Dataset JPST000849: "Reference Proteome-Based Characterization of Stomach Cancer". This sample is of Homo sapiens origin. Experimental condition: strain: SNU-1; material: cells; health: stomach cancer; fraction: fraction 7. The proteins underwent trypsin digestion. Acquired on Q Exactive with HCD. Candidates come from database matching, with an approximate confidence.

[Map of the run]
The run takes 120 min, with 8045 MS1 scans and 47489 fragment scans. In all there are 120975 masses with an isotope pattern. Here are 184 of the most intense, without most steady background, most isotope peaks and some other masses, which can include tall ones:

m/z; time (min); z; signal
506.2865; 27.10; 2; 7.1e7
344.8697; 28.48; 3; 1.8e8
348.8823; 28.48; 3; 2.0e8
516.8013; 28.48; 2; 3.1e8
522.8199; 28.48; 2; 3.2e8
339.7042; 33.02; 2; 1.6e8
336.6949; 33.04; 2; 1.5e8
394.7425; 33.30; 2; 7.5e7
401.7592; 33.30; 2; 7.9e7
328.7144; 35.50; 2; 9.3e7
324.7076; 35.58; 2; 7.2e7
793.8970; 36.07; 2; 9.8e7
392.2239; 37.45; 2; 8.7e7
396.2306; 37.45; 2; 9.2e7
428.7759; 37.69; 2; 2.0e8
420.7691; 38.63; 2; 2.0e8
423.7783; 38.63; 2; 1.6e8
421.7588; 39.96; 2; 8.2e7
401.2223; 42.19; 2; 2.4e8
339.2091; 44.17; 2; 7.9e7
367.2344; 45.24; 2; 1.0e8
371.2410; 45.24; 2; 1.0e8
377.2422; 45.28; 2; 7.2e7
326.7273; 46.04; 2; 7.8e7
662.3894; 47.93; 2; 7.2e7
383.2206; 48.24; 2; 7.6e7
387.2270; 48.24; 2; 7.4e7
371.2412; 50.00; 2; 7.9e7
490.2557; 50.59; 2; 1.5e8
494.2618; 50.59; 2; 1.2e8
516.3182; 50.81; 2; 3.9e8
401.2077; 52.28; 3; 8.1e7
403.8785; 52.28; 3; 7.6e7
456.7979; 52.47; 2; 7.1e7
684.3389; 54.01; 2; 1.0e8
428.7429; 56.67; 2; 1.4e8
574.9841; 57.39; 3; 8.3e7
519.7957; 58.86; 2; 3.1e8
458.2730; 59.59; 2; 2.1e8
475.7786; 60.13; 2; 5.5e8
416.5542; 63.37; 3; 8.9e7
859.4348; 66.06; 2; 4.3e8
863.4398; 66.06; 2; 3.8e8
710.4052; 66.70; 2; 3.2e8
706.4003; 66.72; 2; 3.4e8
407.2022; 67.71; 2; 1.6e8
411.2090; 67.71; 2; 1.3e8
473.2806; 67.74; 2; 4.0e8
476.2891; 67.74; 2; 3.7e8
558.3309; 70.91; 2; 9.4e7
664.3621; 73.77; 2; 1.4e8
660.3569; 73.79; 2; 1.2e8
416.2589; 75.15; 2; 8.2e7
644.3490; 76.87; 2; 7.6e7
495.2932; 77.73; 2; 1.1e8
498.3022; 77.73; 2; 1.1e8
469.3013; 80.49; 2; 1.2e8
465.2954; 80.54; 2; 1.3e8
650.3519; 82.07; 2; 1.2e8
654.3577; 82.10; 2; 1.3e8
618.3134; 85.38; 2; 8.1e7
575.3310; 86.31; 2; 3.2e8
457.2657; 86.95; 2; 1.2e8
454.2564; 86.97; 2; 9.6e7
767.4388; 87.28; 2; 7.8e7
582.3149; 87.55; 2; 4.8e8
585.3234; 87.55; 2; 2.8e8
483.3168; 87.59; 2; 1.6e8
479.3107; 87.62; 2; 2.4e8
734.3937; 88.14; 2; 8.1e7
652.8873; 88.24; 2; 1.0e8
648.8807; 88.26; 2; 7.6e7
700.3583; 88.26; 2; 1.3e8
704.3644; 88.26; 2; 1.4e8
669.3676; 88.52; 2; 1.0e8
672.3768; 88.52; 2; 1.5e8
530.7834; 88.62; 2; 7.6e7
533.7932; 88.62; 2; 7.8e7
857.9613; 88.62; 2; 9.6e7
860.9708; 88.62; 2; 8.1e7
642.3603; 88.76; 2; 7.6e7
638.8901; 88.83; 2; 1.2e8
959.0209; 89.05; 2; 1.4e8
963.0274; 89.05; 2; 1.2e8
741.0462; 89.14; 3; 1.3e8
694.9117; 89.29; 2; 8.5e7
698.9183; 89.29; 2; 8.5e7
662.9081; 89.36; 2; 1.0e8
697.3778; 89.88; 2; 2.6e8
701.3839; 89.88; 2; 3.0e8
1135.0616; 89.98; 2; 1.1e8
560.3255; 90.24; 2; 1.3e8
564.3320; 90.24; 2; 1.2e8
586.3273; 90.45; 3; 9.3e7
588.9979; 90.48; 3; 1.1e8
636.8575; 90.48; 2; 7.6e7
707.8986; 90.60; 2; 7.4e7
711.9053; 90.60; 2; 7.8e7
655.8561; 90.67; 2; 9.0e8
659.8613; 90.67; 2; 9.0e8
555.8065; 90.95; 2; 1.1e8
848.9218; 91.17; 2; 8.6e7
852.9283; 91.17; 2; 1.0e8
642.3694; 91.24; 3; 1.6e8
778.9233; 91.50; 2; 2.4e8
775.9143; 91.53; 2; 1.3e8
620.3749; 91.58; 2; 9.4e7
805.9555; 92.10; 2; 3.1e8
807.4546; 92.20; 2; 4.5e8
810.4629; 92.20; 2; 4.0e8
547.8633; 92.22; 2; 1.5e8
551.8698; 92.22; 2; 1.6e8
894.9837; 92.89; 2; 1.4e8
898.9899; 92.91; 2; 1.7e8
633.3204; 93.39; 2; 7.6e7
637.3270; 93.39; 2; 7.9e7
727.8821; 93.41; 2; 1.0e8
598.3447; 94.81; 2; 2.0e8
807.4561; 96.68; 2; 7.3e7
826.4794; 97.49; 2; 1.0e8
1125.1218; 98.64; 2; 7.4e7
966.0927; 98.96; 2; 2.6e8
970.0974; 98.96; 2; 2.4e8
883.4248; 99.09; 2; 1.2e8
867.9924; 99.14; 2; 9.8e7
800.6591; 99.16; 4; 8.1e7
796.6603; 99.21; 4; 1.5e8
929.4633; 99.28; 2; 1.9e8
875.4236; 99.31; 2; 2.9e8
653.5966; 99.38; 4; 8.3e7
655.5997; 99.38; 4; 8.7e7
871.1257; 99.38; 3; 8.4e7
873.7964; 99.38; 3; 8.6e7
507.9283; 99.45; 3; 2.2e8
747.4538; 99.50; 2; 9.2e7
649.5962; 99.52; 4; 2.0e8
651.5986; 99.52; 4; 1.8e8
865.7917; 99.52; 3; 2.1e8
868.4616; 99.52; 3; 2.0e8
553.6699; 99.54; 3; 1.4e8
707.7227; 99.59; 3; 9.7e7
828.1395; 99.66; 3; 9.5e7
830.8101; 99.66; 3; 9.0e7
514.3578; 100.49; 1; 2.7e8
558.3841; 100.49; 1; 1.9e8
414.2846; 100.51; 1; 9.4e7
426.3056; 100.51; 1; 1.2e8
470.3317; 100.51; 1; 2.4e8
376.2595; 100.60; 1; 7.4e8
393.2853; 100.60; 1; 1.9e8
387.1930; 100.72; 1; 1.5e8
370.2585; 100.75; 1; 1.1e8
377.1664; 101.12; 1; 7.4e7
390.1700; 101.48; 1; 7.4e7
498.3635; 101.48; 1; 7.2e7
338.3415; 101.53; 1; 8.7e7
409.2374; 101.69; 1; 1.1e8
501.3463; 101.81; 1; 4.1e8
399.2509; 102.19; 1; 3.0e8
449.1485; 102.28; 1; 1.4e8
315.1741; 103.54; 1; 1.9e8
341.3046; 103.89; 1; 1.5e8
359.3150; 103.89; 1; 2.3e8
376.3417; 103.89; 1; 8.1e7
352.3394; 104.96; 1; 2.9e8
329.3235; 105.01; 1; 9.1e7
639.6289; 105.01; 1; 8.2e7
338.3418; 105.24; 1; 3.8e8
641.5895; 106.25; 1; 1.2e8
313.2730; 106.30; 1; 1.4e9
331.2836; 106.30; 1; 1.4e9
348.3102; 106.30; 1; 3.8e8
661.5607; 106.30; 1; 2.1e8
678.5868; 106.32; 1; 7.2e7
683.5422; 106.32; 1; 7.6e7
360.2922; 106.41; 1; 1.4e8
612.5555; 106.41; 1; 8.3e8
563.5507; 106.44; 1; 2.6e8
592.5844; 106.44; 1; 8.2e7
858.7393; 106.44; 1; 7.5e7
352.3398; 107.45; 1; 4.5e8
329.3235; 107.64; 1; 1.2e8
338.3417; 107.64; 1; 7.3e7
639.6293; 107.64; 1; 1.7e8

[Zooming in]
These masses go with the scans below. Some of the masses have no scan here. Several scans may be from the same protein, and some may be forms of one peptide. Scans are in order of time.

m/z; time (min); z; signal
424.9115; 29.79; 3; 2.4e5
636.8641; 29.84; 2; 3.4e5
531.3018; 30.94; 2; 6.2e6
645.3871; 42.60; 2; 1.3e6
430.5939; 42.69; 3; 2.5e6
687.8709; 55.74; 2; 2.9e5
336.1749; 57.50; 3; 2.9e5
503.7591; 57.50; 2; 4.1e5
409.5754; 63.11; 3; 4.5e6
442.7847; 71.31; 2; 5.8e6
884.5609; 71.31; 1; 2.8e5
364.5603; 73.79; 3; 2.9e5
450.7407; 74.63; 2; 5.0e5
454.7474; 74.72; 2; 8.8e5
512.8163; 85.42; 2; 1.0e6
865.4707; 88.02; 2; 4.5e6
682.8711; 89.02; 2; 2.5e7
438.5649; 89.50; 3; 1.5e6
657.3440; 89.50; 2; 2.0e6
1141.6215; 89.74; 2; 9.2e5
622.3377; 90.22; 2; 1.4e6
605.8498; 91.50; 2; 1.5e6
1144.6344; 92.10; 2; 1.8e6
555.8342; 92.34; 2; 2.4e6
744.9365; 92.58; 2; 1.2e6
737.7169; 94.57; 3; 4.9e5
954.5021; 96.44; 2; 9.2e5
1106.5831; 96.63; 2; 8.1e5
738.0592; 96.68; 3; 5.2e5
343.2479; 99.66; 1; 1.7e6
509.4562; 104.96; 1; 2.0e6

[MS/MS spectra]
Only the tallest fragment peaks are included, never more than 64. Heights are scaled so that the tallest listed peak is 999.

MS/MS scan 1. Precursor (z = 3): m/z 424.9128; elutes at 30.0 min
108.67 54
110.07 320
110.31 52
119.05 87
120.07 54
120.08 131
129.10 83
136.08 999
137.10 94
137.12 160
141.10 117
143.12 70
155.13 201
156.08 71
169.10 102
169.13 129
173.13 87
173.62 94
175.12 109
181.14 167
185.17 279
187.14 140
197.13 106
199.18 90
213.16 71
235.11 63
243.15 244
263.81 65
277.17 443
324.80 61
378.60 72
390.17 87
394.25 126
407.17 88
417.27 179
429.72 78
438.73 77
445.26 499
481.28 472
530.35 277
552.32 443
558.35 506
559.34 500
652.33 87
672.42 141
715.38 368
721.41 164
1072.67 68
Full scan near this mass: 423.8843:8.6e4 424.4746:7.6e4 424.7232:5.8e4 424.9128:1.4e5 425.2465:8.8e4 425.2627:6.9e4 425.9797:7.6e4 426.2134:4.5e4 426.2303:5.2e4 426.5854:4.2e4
Sequence: R(+6.02)NPALYASNVR(+6.02) (0.99)
From: Lysophosphatidylcholine acyltransferase 1 (LPCAT1, Q8NF37)
Annotated peaks: 181.14: y1+, 394.25: y3+, 481.28: y4+, 552.32: y5+, 715.38: y6+, 277.17: b2+, 445.26: b4+, 558.35: b5+, 721.41: b6+, 417.27: a4+, 141.10: internal PA-CO, 169.10: internal PA, 235.11: internal YA, 136.08: Y immonium

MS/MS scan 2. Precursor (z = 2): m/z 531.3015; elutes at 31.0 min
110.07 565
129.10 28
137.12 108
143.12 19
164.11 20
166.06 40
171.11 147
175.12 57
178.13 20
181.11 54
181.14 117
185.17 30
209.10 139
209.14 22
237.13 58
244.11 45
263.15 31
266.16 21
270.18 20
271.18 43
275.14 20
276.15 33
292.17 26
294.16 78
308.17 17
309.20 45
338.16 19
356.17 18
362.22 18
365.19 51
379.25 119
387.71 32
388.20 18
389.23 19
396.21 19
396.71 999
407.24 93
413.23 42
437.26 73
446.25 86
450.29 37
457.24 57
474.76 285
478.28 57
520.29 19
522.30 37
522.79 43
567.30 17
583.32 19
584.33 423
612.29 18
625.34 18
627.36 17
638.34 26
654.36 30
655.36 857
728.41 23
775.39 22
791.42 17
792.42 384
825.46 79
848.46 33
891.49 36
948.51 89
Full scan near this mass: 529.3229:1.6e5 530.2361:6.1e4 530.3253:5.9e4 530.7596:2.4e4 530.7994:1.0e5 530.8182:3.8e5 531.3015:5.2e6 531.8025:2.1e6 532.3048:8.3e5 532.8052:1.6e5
Sequence: IGVHAFQQR(+6.02) (0.99)
From: Ubiquitin-like protein ISG15 (ISG15, P05161)
Annotated peaks: 181.14: y1+, 309.20: y2+, 437.26: y3+, 584.33: y4+, 655.36: y5+, 792.42: y6+, 396.71: y6++, 891.49: y7+, 446.25: y7++, 948.51: y8+, 474.76: y8++, 171.11: b2+, 270.18: b3+, 407.24: b4+, 478.28: b5+, 625.34: b6+, 164.11: y1-NH3+, 292.17: y2-NH3+, 567.30: y4-NH3+, 638.34: y5-NH3+, 775.39: y6-NH3+, 388.20: y6-NH3++, 389.23: b4-H2O+, 143.12: a2+, 379.25: a4+, 450.29: a5+, 522.30: precursor-H2O++, 181.11: internal HA-CO, 209.10: internal HA, 209.14: internal VH-CO, 237.13: internal VH, 294.16: internal GVH, 308.17: internal VHA, 356.17: internal HAF, 365.19: internal GVHA, 110.07: H immonium, 522.79: precursor-H2O++ 13C

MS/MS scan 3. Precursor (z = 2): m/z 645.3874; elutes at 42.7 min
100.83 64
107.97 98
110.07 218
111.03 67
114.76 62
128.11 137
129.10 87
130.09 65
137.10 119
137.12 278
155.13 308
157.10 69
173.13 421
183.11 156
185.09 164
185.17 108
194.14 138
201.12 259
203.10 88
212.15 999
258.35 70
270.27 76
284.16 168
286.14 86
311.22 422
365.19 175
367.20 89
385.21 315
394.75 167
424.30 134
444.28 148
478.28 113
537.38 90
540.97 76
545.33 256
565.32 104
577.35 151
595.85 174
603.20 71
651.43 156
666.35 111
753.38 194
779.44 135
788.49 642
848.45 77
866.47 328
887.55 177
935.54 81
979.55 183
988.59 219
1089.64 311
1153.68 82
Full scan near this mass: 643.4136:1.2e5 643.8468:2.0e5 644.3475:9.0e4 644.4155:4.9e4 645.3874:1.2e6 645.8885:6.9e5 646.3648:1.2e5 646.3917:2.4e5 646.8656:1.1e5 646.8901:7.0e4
Sequence: VTTTVHNIIVGK(+8.01) (0.99)
From: Oxysterol-binding protein 1 (OSBP, P22059)
Annotated peaks: 155.13: y1+, 212.15: y2+, 311.22: y3+, 424.30: y4+, 537.38: y5+, 651.43: y6+, 788.49: y7+, 394.75: y7++, 887.55: y8+, 444.28: y8++, 988.59: y9+, 1089.64: y10+, 545.33: y10++, 595.85: y11++, 201.12: b2+, 753.38: b7+, 866.47: b8+, 979.55: b9+, 137.12: y1-H2O+, 194.14: y2-H2O+, 183.11: b2-H2O+, 284.16: b3-H2O+, 385.21: b4-H2O+, 848.45: b8-H2O+, 173.13: a2+, 129.10: internal VG-CO, 157.10: internal VG, 185.09: internal TT-H2O, 203.10: internal TT, 365.19: internal HNI, 478.28: internal HNII, 110.07: H immonium

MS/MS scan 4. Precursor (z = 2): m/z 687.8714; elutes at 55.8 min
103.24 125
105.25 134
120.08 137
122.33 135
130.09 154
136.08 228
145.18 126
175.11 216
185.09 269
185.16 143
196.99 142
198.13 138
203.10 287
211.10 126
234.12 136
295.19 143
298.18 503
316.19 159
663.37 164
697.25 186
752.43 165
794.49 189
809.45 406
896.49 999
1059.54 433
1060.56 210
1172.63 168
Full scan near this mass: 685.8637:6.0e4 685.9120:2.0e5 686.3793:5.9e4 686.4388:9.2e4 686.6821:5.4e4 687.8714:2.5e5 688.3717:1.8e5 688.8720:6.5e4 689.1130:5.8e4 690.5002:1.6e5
Sequence: TTLYSGTGLSVNR(+6.02) (0.99)
From: Phosphatase and actin regulator 2 (PHACTR2, O75167)
Annotated peaks: 295.19: y2+, 752.43: y7+, 809.45: y8+, 896.49: y9+, 1059.54: y10+, 1172.63: y11+, 203.10: b2+, 316.19: b3+, 185.09: b2-H2O+, 298.18: b3-H2O+, 175.11: a2+, 136.08: Y immonium

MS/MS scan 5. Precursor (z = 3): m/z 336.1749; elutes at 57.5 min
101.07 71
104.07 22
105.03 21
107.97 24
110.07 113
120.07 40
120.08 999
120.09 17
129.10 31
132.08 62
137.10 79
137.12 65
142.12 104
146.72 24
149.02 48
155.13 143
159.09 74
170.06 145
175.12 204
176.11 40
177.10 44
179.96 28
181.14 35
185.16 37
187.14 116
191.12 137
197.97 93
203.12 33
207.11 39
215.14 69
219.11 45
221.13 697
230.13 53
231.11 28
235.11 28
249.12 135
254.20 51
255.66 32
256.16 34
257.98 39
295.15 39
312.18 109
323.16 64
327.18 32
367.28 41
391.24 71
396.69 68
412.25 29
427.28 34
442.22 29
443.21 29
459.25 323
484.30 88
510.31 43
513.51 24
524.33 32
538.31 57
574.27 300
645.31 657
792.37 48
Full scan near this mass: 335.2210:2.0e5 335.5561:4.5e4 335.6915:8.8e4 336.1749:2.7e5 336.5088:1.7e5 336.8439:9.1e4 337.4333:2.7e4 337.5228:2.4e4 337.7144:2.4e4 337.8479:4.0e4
Sequence: ITFADFHR (0.99)
From: Lysophosphatidylcholine acyltransferase 1 (LPCAT1, Q8NF37)
Annotated peaks: 175.12: y1+, 312.18: y2+, 459.25: y3+, 230.13: y3++, 574.27: y4+, 645.31: y5+, 323.16: y5++, 792.37: y6+, 396.69: y6++, 215.14: b2+, 295.15: y2-NH3+, 442.22: y3-NH3+, 187.14: a2+, 191.12: internal FA-CO, 219.11: internal FA, 221.13: internal TF-CO, 231.11: internal TF-H2O, 249.12: internal TF, 110.07: H immonium, 120.08: F immonium

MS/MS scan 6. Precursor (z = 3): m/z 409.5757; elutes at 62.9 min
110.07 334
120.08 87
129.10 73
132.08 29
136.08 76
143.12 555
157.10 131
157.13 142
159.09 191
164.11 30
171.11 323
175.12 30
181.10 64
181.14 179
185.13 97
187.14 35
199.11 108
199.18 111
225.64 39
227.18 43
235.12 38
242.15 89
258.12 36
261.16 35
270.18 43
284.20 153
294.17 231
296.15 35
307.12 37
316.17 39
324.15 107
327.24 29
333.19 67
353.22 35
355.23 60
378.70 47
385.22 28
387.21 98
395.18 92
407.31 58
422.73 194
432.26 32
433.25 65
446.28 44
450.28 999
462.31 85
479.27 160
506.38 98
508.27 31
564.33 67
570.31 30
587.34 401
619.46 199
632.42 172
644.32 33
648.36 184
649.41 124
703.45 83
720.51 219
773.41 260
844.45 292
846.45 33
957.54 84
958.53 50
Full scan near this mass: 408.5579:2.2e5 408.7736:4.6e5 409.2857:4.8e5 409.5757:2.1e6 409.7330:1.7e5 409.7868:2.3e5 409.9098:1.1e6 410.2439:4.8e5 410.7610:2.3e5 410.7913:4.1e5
Sequence: VGIIAWHPTAR(+6.02) (0.99)
From: Coronin-1B (CORO1B, Q9BR76)
Annotated peaks: 181.14: y1+, 353.22: y3+, 450.28: y4+, 225.64: y4++, 587.34: y5+, 294.17: y5++, 773.41: y6+, 387.21: y6++, 844.45: y7+, 422.73: y7++, 957.54: y8+, 479.27: y8++, 564.33: y10++, 157.10: b2+, 270.18: b3+, 164.11: y1-NH3+, 432.26: y4-H2O+, 433.25: y4-NH3+, 570.31: y5-NH3+, 378.70: y6-NH3++, 129.10: a2+, 143.12: internal GI-CO, 157.13: internal IA-CO, 171.11: internal GI, 181.10: internal PT-H2O, 185.13: internal IA, 199.11: internal PT, 199.18: internal II-CO, 227.18: internal II, 235.12: internal HP, 258.12: internal AW, 284.20: internal GII, 296.15: internal WH-CO, 324.15: internal WH, 355.23: internal GIIA, 395.18: internal AWH, 508.27: internal IAWH, 110.07: H immonium, 159.09: W immonium

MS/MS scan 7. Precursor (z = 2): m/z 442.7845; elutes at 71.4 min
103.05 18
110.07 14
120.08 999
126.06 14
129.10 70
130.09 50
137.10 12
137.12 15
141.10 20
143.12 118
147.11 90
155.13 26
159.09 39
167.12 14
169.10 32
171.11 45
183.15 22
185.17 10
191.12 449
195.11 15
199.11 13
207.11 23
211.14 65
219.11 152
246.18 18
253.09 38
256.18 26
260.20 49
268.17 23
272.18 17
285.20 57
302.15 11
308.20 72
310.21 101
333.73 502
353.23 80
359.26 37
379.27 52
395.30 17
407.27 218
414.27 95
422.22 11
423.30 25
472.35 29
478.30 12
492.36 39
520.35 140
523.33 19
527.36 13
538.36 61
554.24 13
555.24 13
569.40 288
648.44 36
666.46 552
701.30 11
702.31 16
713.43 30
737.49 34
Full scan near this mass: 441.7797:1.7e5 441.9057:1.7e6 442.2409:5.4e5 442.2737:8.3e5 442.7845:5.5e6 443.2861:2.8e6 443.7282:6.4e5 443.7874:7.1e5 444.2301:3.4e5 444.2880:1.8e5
Sequence: FAPPLVIK (0.99)
From: Ornithine aminotransferase, mitochondrial (OAT, P04181)
Annotated peaks: 147.11: y1+, 260.20: y2+, 359.26: y3+, 472.35: y4+, 569.40: y5+, 285.20: y5++, 666.46: y6+, 333.73: y6++, 737.49: y7+, 219.11: b2+, 129.10: y1-H2O+, 130.09: y1-NH3+, 191.12: a2+, 141.10: internal AP-CO, 167.12: internal PP-CO, 169.10: internal AP, 183.15: internal PL-CO, 195.11: internal PP, 211.14: internal PL, 308.20: internal PPL, 310.21: internal PLV, 407.27: internal PPLV, 423.30: internal PLVI, 520.35: internal PPLVI, 120.08: F immonium

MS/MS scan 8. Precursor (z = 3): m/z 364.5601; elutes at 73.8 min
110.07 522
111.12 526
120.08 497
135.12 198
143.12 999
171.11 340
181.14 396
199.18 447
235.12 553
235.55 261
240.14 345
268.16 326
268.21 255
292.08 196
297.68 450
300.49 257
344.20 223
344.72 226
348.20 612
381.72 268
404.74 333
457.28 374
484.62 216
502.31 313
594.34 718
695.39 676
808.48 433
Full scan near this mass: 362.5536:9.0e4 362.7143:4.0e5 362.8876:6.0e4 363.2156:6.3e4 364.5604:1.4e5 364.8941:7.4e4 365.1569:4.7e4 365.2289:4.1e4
Sequence: LGILTHLYR(+6.02) (0.99)
From: N-acetyl-D-glucosamine kinase (NAGK, Q9UJ70)
Annotated peaks: 181.14: y1+, 344.20: y2+, 457.28: y3+, 594.34: y4+, 297.68: y4++, 695.39: y5+, 348.20: y5++, 808.48: y6+, 404.74: y6++, 171.11: b2+, 143.12: a2+, 110.07: H immonium

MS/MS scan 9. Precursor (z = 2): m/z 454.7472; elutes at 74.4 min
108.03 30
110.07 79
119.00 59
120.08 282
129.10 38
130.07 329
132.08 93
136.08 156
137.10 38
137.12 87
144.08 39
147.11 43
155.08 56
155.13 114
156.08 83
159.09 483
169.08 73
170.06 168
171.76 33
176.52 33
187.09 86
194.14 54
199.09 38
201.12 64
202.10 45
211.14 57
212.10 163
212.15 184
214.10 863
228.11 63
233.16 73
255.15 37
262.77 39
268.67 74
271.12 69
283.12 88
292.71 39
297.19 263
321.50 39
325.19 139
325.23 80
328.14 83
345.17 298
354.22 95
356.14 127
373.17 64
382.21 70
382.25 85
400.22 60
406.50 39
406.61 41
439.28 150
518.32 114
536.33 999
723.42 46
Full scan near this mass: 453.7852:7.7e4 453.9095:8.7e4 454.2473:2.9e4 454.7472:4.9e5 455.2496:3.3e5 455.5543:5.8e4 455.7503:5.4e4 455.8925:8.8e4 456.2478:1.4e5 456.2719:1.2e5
Sequence: WWPGGLGK(+8.01) (0.99)
From: Peroxisomal acyl-coenzyme A oxidase 1 (ACOX1, Q15067)
Annotated peaks: 155.13: y1+, 212.15: y2+, 382.25: y4+, 439.28: y5+, 536.33: y6+, 268.67: y6++, 373.17: b2+, 137.12: y1-H2O+, 194.14: y2-H2O+, 345.17: a2+, 212.10: internal PGG, 325.19: internal PGGL, 382.21: internal PGGLG, 159.09: W immonium

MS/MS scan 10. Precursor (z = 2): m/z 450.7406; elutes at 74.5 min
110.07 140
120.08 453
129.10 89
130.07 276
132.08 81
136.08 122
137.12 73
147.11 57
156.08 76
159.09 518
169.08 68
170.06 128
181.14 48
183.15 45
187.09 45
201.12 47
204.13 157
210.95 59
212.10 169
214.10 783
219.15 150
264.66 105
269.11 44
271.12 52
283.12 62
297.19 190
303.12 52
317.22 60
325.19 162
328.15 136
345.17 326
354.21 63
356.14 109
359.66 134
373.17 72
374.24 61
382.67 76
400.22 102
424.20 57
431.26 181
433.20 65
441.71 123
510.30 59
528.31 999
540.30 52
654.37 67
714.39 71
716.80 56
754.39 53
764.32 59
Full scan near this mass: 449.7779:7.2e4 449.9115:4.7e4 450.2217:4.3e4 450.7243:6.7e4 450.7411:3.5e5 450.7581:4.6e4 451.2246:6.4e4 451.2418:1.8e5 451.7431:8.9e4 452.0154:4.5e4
Against scan 9, this peptide measures about 8.01 Da lighter. Shared peaks include that scan's b2+. Moved by the same mass: scan 9's y1+ to 147.11, y2+ to 204.13, y4+ to 374.24, y5+ to 431.26, y6+ to 528.31.
Sequence: WWPGGLGK (0.99)
From: Peroxisomal acyl-coenzyme A oxidase 1 (ACOX1, Q15067)
Annotated peaks: 147.11: y1+, 204.13: y2+, 317.22: y3+, 374.24: y4+, 431.26: y5+, 528.31: y6+, 264.66: y6++, 714.39: y7+, 373.17: b2+, 129.10: y1-H2O+, 345.17: a2+, 212.10: internal PGG, 325.19: internal PGGL, 159.09: W immonium

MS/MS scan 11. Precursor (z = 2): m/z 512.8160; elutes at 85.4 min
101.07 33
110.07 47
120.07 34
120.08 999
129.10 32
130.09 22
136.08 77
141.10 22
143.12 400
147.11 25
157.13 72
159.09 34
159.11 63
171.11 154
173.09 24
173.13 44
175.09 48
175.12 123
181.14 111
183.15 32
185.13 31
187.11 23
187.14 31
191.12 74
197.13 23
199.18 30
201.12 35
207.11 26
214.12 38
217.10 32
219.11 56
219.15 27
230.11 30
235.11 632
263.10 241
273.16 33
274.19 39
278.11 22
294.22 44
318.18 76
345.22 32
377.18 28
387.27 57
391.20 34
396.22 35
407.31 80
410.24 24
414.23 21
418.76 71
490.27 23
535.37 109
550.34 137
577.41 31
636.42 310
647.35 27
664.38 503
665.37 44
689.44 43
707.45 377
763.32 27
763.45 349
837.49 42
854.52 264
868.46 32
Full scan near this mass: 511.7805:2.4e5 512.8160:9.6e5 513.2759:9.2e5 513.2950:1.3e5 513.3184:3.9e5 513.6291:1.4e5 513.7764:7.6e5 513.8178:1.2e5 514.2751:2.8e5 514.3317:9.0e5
Sequence: GLFATQLIR(+6.02) (0.99)
From: Protein-lysine N-trimethyltransferase SMYD5 (SMYD5, Q6GMV2)
Annotated peaks: 181.14: y1+, 294.22: y2+, 407.31: y3+, 535.37: y4+, 636.42: y5+, 707.45: y6+, 854.52: y7+, 171.11: b2+, 318.18: b3+, 490.27: b5+, 689.44: y6-H2O+, 345.22: y6-H2O++, 837.49: y7-NH3+, 418.76: y7-H2O++, 143.12: a2+, 173.09: internal AT, 191.12: internal FA-CO, 219.11: internal FA, 230.11: internal TQ, 414.23: internal ATQL, 101.07: Q immonium, 120.08: F immonium

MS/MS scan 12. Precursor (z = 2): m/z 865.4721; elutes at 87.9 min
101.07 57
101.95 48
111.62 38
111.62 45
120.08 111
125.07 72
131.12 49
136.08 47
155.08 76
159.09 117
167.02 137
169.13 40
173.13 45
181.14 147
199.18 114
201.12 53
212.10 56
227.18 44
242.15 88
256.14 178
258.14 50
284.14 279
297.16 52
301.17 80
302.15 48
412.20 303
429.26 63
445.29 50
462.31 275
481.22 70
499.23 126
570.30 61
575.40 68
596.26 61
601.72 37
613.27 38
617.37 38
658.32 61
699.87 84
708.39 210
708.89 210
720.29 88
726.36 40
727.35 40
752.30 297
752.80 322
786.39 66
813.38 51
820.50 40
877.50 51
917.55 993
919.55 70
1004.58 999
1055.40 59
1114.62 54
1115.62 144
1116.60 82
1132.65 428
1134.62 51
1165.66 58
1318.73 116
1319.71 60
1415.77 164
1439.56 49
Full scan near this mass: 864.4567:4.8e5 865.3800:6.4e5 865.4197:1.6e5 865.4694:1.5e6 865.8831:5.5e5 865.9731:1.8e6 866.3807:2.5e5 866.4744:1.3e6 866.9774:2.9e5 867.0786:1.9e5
Sequence: ISNPWQSPSGTLPALR(+6.02) (0.99)
From: Metaxin-1 (MTX1, Q13505)
Annotated peaks: 181.14: y1+, 462.31: y4+, 575.40: y5+, 820.50: y8+, 917.55: y9+, 1004.58: y10+, 1132.65: y11+, 1318.73: y12+, 1415.77: y13+, 708.39: y13++, 201.12: b2+, 726.36: b6+, 813.38: b7+, 445.29: y4-NH3+, 1114.62: y11-H2O+, 1115.62: y11-NH3+, 699.87: y13-NH3++, 297.16: b3-H2O+, 173.13: a2+, 212.10: internal NP, 256.14: internal PW-CO, 284.14: internal PW, 412.20: internal PWQ, 499.23: internal PWQS, 101.07: Q immonium, 159.09: W immonium, 708.89: y13++ 13C

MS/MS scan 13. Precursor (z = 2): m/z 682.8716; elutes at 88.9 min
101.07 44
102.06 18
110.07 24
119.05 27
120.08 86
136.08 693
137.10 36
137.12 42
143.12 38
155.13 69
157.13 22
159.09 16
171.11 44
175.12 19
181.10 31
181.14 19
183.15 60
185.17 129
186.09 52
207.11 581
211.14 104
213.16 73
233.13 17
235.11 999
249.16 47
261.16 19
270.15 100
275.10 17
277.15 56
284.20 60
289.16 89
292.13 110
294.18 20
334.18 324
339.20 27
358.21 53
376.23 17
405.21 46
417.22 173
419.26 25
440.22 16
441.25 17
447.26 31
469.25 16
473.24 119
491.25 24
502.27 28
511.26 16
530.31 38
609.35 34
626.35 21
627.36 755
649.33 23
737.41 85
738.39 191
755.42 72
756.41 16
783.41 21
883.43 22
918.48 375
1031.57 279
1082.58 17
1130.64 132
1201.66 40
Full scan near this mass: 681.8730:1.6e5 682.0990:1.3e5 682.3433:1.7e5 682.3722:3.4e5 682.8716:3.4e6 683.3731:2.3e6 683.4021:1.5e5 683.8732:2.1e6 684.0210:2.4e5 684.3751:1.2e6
Sequence: YAVLYQPLFDK(+8.01) (0.99)
From: Nucleosome assembly protein 1-like 1 (NAP1L1, P55209)
Annotated peaks: 155.13: y1+, 270.15: y2+, 417.22: y3+, 530.31: y4+, 627.36: y5+, 755.42: y6+, 918.48: y7+, 1031.57: y8+, 1130.64: y9+, 235.11: b2+, 334.18: b3+, 447.26: b4+, 137.12: y1-H2O+, 609.35: y5-H2O+, 737.41: y6-H2O+, 207.11: a2+, 419.26: a4+, 143.12: internal AV-CO, 171.11: internal AV, 183.15: internal PL-CO, 185.17: internal VL-CO, 211.14: internal PL, 213.16: internal VL, 249.16: internal LY-CO, 261.16: internal LF, 277.15: internal LY, 284.20: internal AVL, 292.13: internal YQ, 339.20: internal QPL, 358.21: internal PLF, 376.23: internal VLY, 405.21: internal LYQ, 473.24: internal PLFD, 502.27: internal LYQP, 101.07: Q immonium, 120.08: F immonium, 136.08: Y immonium

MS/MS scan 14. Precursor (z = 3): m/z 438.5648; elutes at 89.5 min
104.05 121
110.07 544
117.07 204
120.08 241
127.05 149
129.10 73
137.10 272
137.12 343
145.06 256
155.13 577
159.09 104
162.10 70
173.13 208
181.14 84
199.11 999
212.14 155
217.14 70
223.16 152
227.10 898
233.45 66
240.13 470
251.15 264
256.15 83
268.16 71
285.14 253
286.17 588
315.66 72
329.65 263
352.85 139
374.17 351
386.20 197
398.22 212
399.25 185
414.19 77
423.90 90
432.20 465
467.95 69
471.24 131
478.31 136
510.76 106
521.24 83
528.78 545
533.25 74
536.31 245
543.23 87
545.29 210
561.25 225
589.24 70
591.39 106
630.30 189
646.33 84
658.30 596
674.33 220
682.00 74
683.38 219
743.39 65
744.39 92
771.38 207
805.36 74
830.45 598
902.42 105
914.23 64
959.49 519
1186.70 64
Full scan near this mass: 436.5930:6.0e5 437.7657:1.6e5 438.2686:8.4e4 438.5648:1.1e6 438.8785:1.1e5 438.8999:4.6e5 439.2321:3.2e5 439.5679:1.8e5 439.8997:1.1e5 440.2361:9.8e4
Sequence: GSIPEFFHIMK(+8.01) (0.99)
From: L-aminoadipate-semialdehyde dehydrogenase-phosphopantetheinyl transferase (AASDHPPT, Q9NRN7)
Annotated peaks: 155.13: y1+, 286.17: y2+, 399.25: y3+, 536.31: y4+, 683.38: y5+, 830.45: y6+, 959.49: y7+, 528.78: y8++, 352.85: y8+++, 145.06: b2+, 137.12: y1-H2O+, 268.16: y2-H2O+, 471.24: y7-H2O++, 127.05: b2-H2O+, 240.13: b3-H2O+, 117.07: a2+, 374.17: internal PEF, 398.22: internal FHI, 432.20: internal FFH, 521.24: internal PEFF, 545.29: internal FFHI, 561.25: internal EFFH, 658.30: internal PEFFH, 104.05: M immonium, 110.07: H immonium, 120.08: F immonium

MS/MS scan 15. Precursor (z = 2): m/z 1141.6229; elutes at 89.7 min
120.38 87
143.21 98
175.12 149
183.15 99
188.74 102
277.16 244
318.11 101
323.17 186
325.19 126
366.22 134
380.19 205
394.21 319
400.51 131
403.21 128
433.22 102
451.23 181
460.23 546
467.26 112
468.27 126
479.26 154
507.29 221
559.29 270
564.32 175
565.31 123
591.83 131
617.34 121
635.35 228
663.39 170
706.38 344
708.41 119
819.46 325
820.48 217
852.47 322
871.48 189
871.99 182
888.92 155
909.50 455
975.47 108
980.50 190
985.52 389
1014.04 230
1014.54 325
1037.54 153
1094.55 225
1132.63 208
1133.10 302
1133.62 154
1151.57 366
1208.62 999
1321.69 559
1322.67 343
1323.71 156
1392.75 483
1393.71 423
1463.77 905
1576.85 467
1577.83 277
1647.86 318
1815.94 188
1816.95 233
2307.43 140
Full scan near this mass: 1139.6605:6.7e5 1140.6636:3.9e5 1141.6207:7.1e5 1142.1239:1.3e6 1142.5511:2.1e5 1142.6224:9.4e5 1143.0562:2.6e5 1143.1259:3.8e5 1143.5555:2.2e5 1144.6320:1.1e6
Sequence: GVVGPGPAAIAALGGGGAGPPVVGGGGGR (0.99)
From: Oxysterol-binding protein 1 (OSBP, P22059)
Annotated peaks: 175.12: y1+, 403.21: y5+, 460.23: y6+, 559.29: y7+, 852.47: y10+, 909.50: y11+, 1037.54: y13+, 1094.55: y14+, 1151.57: y15+, 1208.62: y16+, 1321.69: y17+, 1392.75: y18+, 1463.77: y19+, 1576.85: y20+, 985.52: y25++, 1014.04: y26++, 467.26: b6+, 564.32: b7+, 635.35: b8+, 706.38: b9+, 819.46: b10+, 617.34: b8-H2O+, 1132.63: precursor-H2O++, 1133.10: precursor-NH3++, 323.17: internal PGPA, 394.21: internal PGPAA, 507.29: internal PGPAAI, 1014.54: y26++ 13C

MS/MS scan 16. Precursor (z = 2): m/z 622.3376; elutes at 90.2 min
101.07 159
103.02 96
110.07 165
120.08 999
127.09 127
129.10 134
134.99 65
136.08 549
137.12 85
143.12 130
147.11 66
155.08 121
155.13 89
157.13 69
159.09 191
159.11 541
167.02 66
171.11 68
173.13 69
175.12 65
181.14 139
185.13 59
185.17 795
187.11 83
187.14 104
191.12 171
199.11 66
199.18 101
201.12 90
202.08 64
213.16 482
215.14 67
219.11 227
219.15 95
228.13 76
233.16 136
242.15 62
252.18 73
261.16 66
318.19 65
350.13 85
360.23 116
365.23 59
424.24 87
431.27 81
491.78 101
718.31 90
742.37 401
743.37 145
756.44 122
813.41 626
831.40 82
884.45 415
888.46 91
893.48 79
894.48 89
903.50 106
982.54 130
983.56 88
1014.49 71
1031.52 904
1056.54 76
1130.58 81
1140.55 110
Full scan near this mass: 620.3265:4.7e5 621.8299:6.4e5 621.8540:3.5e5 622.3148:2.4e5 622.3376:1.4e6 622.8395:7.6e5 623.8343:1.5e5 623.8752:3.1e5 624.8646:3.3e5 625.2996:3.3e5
Sequence: IVFAAGNFWGR(+6.02) (0.99)
From: Ornithine aminotransferase, mitochondrial (OAT, P04181)
Annotated peaks: 181.14: y1+, 424.24: y3+, 742.37: y6+, 813.41: y7+, 884.45: y8+, 1031.52: y9+, 1130.58: y10+, 213.16: b2+, 360.23: b3+, 1014.49: y9-NH3+, 185.17: a2+, 191.12: internal FA-CO, 219.11: internal FA, 120.08: F immonium, 159.09: W immonium

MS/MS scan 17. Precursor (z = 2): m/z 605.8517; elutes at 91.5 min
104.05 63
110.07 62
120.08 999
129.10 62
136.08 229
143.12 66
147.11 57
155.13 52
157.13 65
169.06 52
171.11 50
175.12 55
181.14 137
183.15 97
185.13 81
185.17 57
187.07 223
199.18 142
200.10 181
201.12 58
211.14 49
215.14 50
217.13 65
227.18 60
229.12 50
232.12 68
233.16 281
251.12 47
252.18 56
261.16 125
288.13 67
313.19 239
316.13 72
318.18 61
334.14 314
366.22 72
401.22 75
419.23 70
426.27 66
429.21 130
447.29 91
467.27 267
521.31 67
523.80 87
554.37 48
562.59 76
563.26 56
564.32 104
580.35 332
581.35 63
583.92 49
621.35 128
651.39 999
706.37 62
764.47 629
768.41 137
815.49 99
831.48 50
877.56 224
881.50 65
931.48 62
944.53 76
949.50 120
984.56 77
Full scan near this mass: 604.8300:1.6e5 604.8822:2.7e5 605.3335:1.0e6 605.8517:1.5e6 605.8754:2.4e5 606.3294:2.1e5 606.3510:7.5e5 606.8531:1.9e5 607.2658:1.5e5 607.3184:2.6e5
Sequence: EGFLLALTQGR(+6.02) (0.90)
From: N-acetyl-D-glucosamine kinase (NAGK, Q9UJ70)
Annotated peaks: 181.14: y1+, 366.22: y3+, 467.27: y4+, 580.35: y5+, 651.39: y6+, 764.47: y7+, 877.56: y8+, 187.07: b2+, 334.14: b3+, 169.06: b2-H2O+, 316.13: b3-H2O+, 429.21: b4-H2O+, 157.13: internal LA-CO, 185.13: internal LA, 199.18: internal LL-CO, 215.14: internal LT, 227.18: internal LL, 233.16: internal FL-CO, 261.16: internal FL, 318.18: internal GFL, 120.08: F immonium

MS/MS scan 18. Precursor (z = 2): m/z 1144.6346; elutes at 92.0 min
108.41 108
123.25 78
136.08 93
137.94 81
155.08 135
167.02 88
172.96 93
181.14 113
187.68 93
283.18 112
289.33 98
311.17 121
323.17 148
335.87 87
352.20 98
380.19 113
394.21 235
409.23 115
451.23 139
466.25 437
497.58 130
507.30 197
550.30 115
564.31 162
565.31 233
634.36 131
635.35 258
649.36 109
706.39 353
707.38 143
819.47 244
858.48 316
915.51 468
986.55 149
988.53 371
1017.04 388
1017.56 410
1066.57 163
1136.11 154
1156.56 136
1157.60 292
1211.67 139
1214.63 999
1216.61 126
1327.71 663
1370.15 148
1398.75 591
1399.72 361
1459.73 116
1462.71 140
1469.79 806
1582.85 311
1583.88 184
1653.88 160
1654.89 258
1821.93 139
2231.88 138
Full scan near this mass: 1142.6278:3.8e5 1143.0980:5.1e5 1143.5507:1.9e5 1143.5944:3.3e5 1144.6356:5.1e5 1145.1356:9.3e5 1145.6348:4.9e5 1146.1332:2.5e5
Relative to scan 15, the neutral mass is about 6.02 Da heavier. The peaks in common include that scan's b7+, b8+, b9+ and b10+. Shifted by that mass: that scan's y1+ to 181.14, y5+ to 409.23, y6+ to 466.25, y7+ to 565.31, y10+ to 858.48.
Sequence: GVVGPGPAAIAALGGGGAGPPVVGGGGGR(+6.02) (0.99)
From: Oxysterol-binding protein 1 (OSBP, P22059)
Annotated peaks: 181.14: y1+, 352.20: y4+, 409.23: y5+, 466.25: y6+, 565.31: y7+, 858.48: y10+, 915.51: y11+, 986.55: y12+, 1157.60: y15+, 1214.63: y16+, 1327.71: y17+, 1398.75: y18+, 1469.79: y19+, 1582.85: y20+, 1653.88: y21+, 988.53: y25++, 1017.04: y26++, 1066.57: y27++, 564.31: b7+, 635.35: b8+, 706.39: b9+, 819.47: b10+, 1136.11: precursor-NH3++, 155.08: internal GP, 394.21: internal PGPAA, 1654.89: y21+ 13C

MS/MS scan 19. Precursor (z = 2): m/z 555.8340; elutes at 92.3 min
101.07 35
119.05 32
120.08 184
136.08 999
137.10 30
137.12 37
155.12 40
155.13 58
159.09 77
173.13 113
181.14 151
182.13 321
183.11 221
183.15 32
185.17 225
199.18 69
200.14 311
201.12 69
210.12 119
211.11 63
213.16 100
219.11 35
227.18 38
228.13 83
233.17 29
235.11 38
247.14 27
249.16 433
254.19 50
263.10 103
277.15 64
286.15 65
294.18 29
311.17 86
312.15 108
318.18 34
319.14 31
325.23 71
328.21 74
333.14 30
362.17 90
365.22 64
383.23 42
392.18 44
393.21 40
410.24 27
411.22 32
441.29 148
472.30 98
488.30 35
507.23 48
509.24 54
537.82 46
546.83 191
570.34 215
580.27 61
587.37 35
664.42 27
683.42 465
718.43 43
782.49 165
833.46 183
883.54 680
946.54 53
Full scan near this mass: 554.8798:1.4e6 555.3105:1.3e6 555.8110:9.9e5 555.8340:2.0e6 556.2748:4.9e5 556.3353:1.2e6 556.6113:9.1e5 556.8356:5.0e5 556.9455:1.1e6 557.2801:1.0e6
Sequence: QVTVLELFR(+6.02) (0.99)
From: Solute carrier family 2, facilitated glucose transporter member 14 (SLC2A14, Q8TDB8) (or a close relative)
Annotated peaks: 181.14: y1+, 328.21: y2+, 441.29: y3+, 570.34: y4+, 683.42: y5+, 782.49: y6+, 883.54: y7+, 228.13: b2+, 210.12: b2-H2O+, 211.11: b2-NH3+, 311.17: b3-H2O+, 312.15: b3-NH3+, 410.24: b4-H2O+, 101.07: a1+, 200.14: a2+, 546.83: precursor-H2O++, 173.13: internal VT-CO, 183.11: internal VT-H2O, 185.17: internal VL-CO, 201.12: internal VT, 213.16: internal VL, 120.08: F immonium

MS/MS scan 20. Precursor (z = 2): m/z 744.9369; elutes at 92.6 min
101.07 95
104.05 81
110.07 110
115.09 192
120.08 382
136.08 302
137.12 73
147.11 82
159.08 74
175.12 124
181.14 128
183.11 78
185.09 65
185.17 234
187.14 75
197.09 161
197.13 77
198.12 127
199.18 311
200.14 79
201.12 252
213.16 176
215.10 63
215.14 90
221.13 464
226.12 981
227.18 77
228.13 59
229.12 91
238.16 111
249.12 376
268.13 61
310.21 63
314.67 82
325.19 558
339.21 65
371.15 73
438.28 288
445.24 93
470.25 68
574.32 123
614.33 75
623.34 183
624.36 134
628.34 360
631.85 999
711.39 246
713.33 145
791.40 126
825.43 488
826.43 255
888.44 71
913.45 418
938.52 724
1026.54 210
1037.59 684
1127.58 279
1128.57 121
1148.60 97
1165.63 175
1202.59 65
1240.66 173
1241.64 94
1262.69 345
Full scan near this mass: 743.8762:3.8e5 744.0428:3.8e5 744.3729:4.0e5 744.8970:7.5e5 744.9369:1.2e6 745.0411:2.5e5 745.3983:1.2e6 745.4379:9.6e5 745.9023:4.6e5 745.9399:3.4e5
Sequence: LLPQVLNSWSIGR(+6.02) (0.99)
From: Proline-, glutamic acid- and leucine-rich protein 1 (PELP1, Q8IZL8)
Annotated peaks: 181.14: y1+, 238.16: y2+, 438.28: y4+, 624.36: y5+, 711.39: y6+, 825.43: y7+, 938.52: y8+, 1037.59: y9+, 1262.69: y11+, 631.85: y11++, 227.18: b2+, 574.32: y10-H2O++, 623.34: y11-NH3++, 199.18: a2+, 325.19: internal PQV, 339.21: internal LPQ, 101.07: Q immonium

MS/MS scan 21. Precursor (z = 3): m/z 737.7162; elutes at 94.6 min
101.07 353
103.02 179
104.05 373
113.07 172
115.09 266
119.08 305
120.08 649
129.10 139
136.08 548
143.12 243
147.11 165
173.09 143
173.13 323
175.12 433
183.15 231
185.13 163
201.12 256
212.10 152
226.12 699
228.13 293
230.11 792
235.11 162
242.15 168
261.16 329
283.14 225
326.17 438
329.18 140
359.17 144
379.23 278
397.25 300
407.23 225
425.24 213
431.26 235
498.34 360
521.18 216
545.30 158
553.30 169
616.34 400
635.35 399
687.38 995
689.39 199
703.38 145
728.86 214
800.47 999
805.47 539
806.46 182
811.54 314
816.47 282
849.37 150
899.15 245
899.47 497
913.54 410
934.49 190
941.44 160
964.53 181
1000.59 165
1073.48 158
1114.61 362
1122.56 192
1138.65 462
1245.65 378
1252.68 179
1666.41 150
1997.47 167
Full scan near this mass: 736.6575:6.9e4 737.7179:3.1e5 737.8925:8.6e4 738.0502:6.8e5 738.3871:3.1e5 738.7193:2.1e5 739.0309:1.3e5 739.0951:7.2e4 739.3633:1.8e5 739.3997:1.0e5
Sequence: (-17.03)-QLTVQMM(+15.99)QNPQILAALQER (0.60); or (-17.03)-QLTVQM(+15.99)MQNPQILAALQER (0.35)
From: Nucleosome assembly protein 1-like 1 (NAP1L1, P55209)
Annotated peaks, assuming the first: 175.12: y1+, 545.30: y4+, 616.34: y5+, 687.38: y6+, 800.47: y7+, 913.54: y8+, 1138.65: y10+, 326.17: b3+, 425.24: b4+, 553.30: b5+, 1073.48: b9+, 934.49: y16-H2O++, 407.23: b4-H2O+, 941.44: b8-H2O+, 397.25: a4+, 329.18: internal TVQ, 359.17: internal VQM, 521.18: internal MM(+15.99)QN, 101.07: Q immonium, 104.05: M immonium

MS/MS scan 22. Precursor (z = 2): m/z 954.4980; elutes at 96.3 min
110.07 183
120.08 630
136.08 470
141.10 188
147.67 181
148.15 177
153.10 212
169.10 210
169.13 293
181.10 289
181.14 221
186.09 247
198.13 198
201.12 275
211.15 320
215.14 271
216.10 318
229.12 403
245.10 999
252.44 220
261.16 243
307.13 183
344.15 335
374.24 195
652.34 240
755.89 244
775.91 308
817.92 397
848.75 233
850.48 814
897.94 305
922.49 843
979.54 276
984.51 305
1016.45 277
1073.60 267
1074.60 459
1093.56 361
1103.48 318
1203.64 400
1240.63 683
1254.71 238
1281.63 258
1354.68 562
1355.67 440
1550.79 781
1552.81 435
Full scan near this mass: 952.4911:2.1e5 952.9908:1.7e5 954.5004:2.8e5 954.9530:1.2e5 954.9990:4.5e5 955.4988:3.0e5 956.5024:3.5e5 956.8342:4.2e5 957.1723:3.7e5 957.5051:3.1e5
Sequence: IPM(+15.99)PVNFNEPLSMLQR(+6.02) (0.99)
From: Oxysterol-binding protein 1 (OSBP, P22059) (or a close relative)
Annotated peaks: 181.14: y1+, 850.48: y7+, 979.54: y8+, 1093.56: y9+, 1240.63: y10+, 1354.68: y11+, 1550.79: y13+, 775.91: y13++, 897.94: y15++, 211.15: b2+, 1355.67: b12+, 922.49: precursor-CH4SO++, 120.08: F immonium

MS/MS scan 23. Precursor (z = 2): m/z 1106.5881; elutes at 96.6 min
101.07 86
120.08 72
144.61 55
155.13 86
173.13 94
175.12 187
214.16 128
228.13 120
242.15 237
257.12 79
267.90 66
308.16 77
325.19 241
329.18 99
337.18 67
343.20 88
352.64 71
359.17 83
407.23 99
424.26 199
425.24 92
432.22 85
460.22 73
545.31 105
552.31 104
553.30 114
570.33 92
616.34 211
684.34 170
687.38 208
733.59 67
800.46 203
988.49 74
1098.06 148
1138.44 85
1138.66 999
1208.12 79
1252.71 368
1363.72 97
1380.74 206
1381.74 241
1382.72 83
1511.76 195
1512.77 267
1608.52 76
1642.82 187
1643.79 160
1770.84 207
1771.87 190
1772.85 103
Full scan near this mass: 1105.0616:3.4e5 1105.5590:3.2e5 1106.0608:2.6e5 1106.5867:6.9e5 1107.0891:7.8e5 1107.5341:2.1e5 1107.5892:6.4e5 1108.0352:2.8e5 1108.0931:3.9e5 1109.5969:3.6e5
Sequence: QLTVQMMQNPQILAALQER (0.99)
From: Nucleosome assembly protein 1-like 1 (NAP1L1, P55209)
Annotated peaks: 175.12: y1+, 432.22: y3+, 545.31: y4+, 616.34: y5+, 687.38: y6+, 800.46: y7+, 1138.66: y10+, 1252.71: y11+, 1380.74: y12+, 1642.82: y14+, 242.15: b2+, 343.20: b3+, 570.33: b5+, 1363.72: y12-NH3+, 325.19: b3-H2O+, 424.26: b4-H2O+, 425.24: b4-NH3+, 552.31: b5-H2O+, 553.30: b5-NH3+, 684.34: b6-NH3+, 101.07: a1+, 214.16: a2+, 1098.06: precursor-NH3++, 228.13: internal VQ, 329.18: internal TVQ, 359.17: internal VQM, 1381.74: y12+ 13C

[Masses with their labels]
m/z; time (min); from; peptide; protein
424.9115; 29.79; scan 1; R(+6.02)NPALYASNVR(+6.02); LPCAT1
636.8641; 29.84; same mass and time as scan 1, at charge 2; R(+6.02)NPALYASNVR(+6.02); LPCAT1
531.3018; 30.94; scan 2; IGVHAFQQR(+6.02); ISG15
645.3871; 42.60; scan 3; VTTTVHNIIVGK(+8.01); OSBP
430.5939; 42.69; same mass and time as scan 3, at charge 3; VTTTVHNIIVGK(+8.01); OSBP
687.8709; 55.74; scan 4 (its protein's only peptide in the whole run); TTLYSGTGLSVNR(+6.02); PHACTR2 (rests on one peptide)
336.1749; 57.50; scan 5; ITFADFHR; LPCAT1
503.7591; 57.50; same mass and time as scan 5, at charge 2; ITFADFHR; LPCAT1
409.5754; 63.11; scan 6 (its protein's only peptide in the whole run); VGIIAWHPTAR(+6.02); CORO1B (rests on one peptide)
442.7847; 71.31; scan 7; FAPPLVIK; OAT
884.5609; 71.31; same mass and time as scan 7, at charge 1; FAPPLVIK; OAT
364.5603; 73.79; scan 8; LGILTHLYR(+6.02); NAGK
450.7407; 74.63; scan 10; WWPGGLGK; ACOX1
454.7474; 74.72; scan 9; WWPGGLGK(+8.01); ACOX1
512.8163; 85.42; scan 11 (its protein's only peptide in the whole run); GLFATQLIR(+6.02); SMYD5 (rests on one peptide)
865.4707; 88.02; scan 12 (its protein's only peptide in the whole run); ISNPWQSPSGTLPALR(+6.02); MTX1 (rests on one peptide)
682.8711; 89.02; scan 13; YAVLYQPLFDK(+8.01); NAP1L1
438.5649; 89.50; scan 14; GSIPEFFHIMK(+8.01); AASDHPPT
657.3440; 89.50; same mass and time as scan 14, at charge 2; GSIPEFFHIMK(+8.01); AASDHPPT
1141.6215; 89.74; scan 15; GVVGPGPAAIAALGGGGAGPPVVGGGGGR; OSBP
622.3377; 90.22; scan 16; IVFAAGNFWGR(+6.02); OAT
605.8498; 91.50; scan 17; EGFLLALTQGR(+6.02); NAGK
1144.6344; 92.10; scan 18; GVVGPGPAAIAALGGGGAGPPVVGGGGGR(+6.02); OSBP
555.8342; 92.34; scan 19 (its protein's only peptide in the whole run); QVTVLELFR(+6.02); SLC2A14 (or a close relative) (rests on one peptide)
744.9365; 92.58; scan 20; LLPQVLNSWSIGR(+6.02); PELP1
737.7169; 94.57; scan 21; (-17.03)-QLTVQMM(+15.99)QNPQILAALQER (site uncertain); NAP1L1
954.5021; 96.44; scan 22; IPM(+15.99)PVNFNEPLSMLQR(+6.02); OSBP (or a close relative)
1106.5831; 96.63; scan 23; QLTVQMMQNPQILAALQER; NAP1L1
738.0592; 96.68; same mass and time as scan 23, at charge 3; QLTVQMMQNPQILAALQER; NAP1L1
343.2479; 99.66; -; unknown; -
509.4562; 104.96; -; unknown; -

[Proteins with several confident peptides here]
- Scans 1 and 5: 2 peptides of Lysophosphatidylcholine acyltransferase 1 (LPCAT1, Q8NF37). These scans cover residues 285-295 and 471-478 of its 534 residues.
- Scans 3, 15, 18 and 22: 3 peptides of Oxysterol-binding protein 1 (OSBP, P22059). These scans cover residues 8-36, 434-449 and 578-589 of its 807 residues. 1 of the peptides could also come from a close relative.
- Scans 7 and 16: 2 peptides of Ornithine aminotransferase, mitochondrial (OAT, P04181). These scans cover residues 170-180 and 414-421 of its 439 residues.
- Scans 8 and 17: 2 peptides of N-acetyl-D-glucosamine kinase (NAGK, Q9UJ70). These scans cover residues 198-206 and 281-291 of its 344 residues.
- Scans 13, 21 and 23: 2 peptides of Nucleosome assembly protein 1-like 1 (NAP1L1, P55209). These scans cover residues 37-55 and 106-116 of its 391 residues.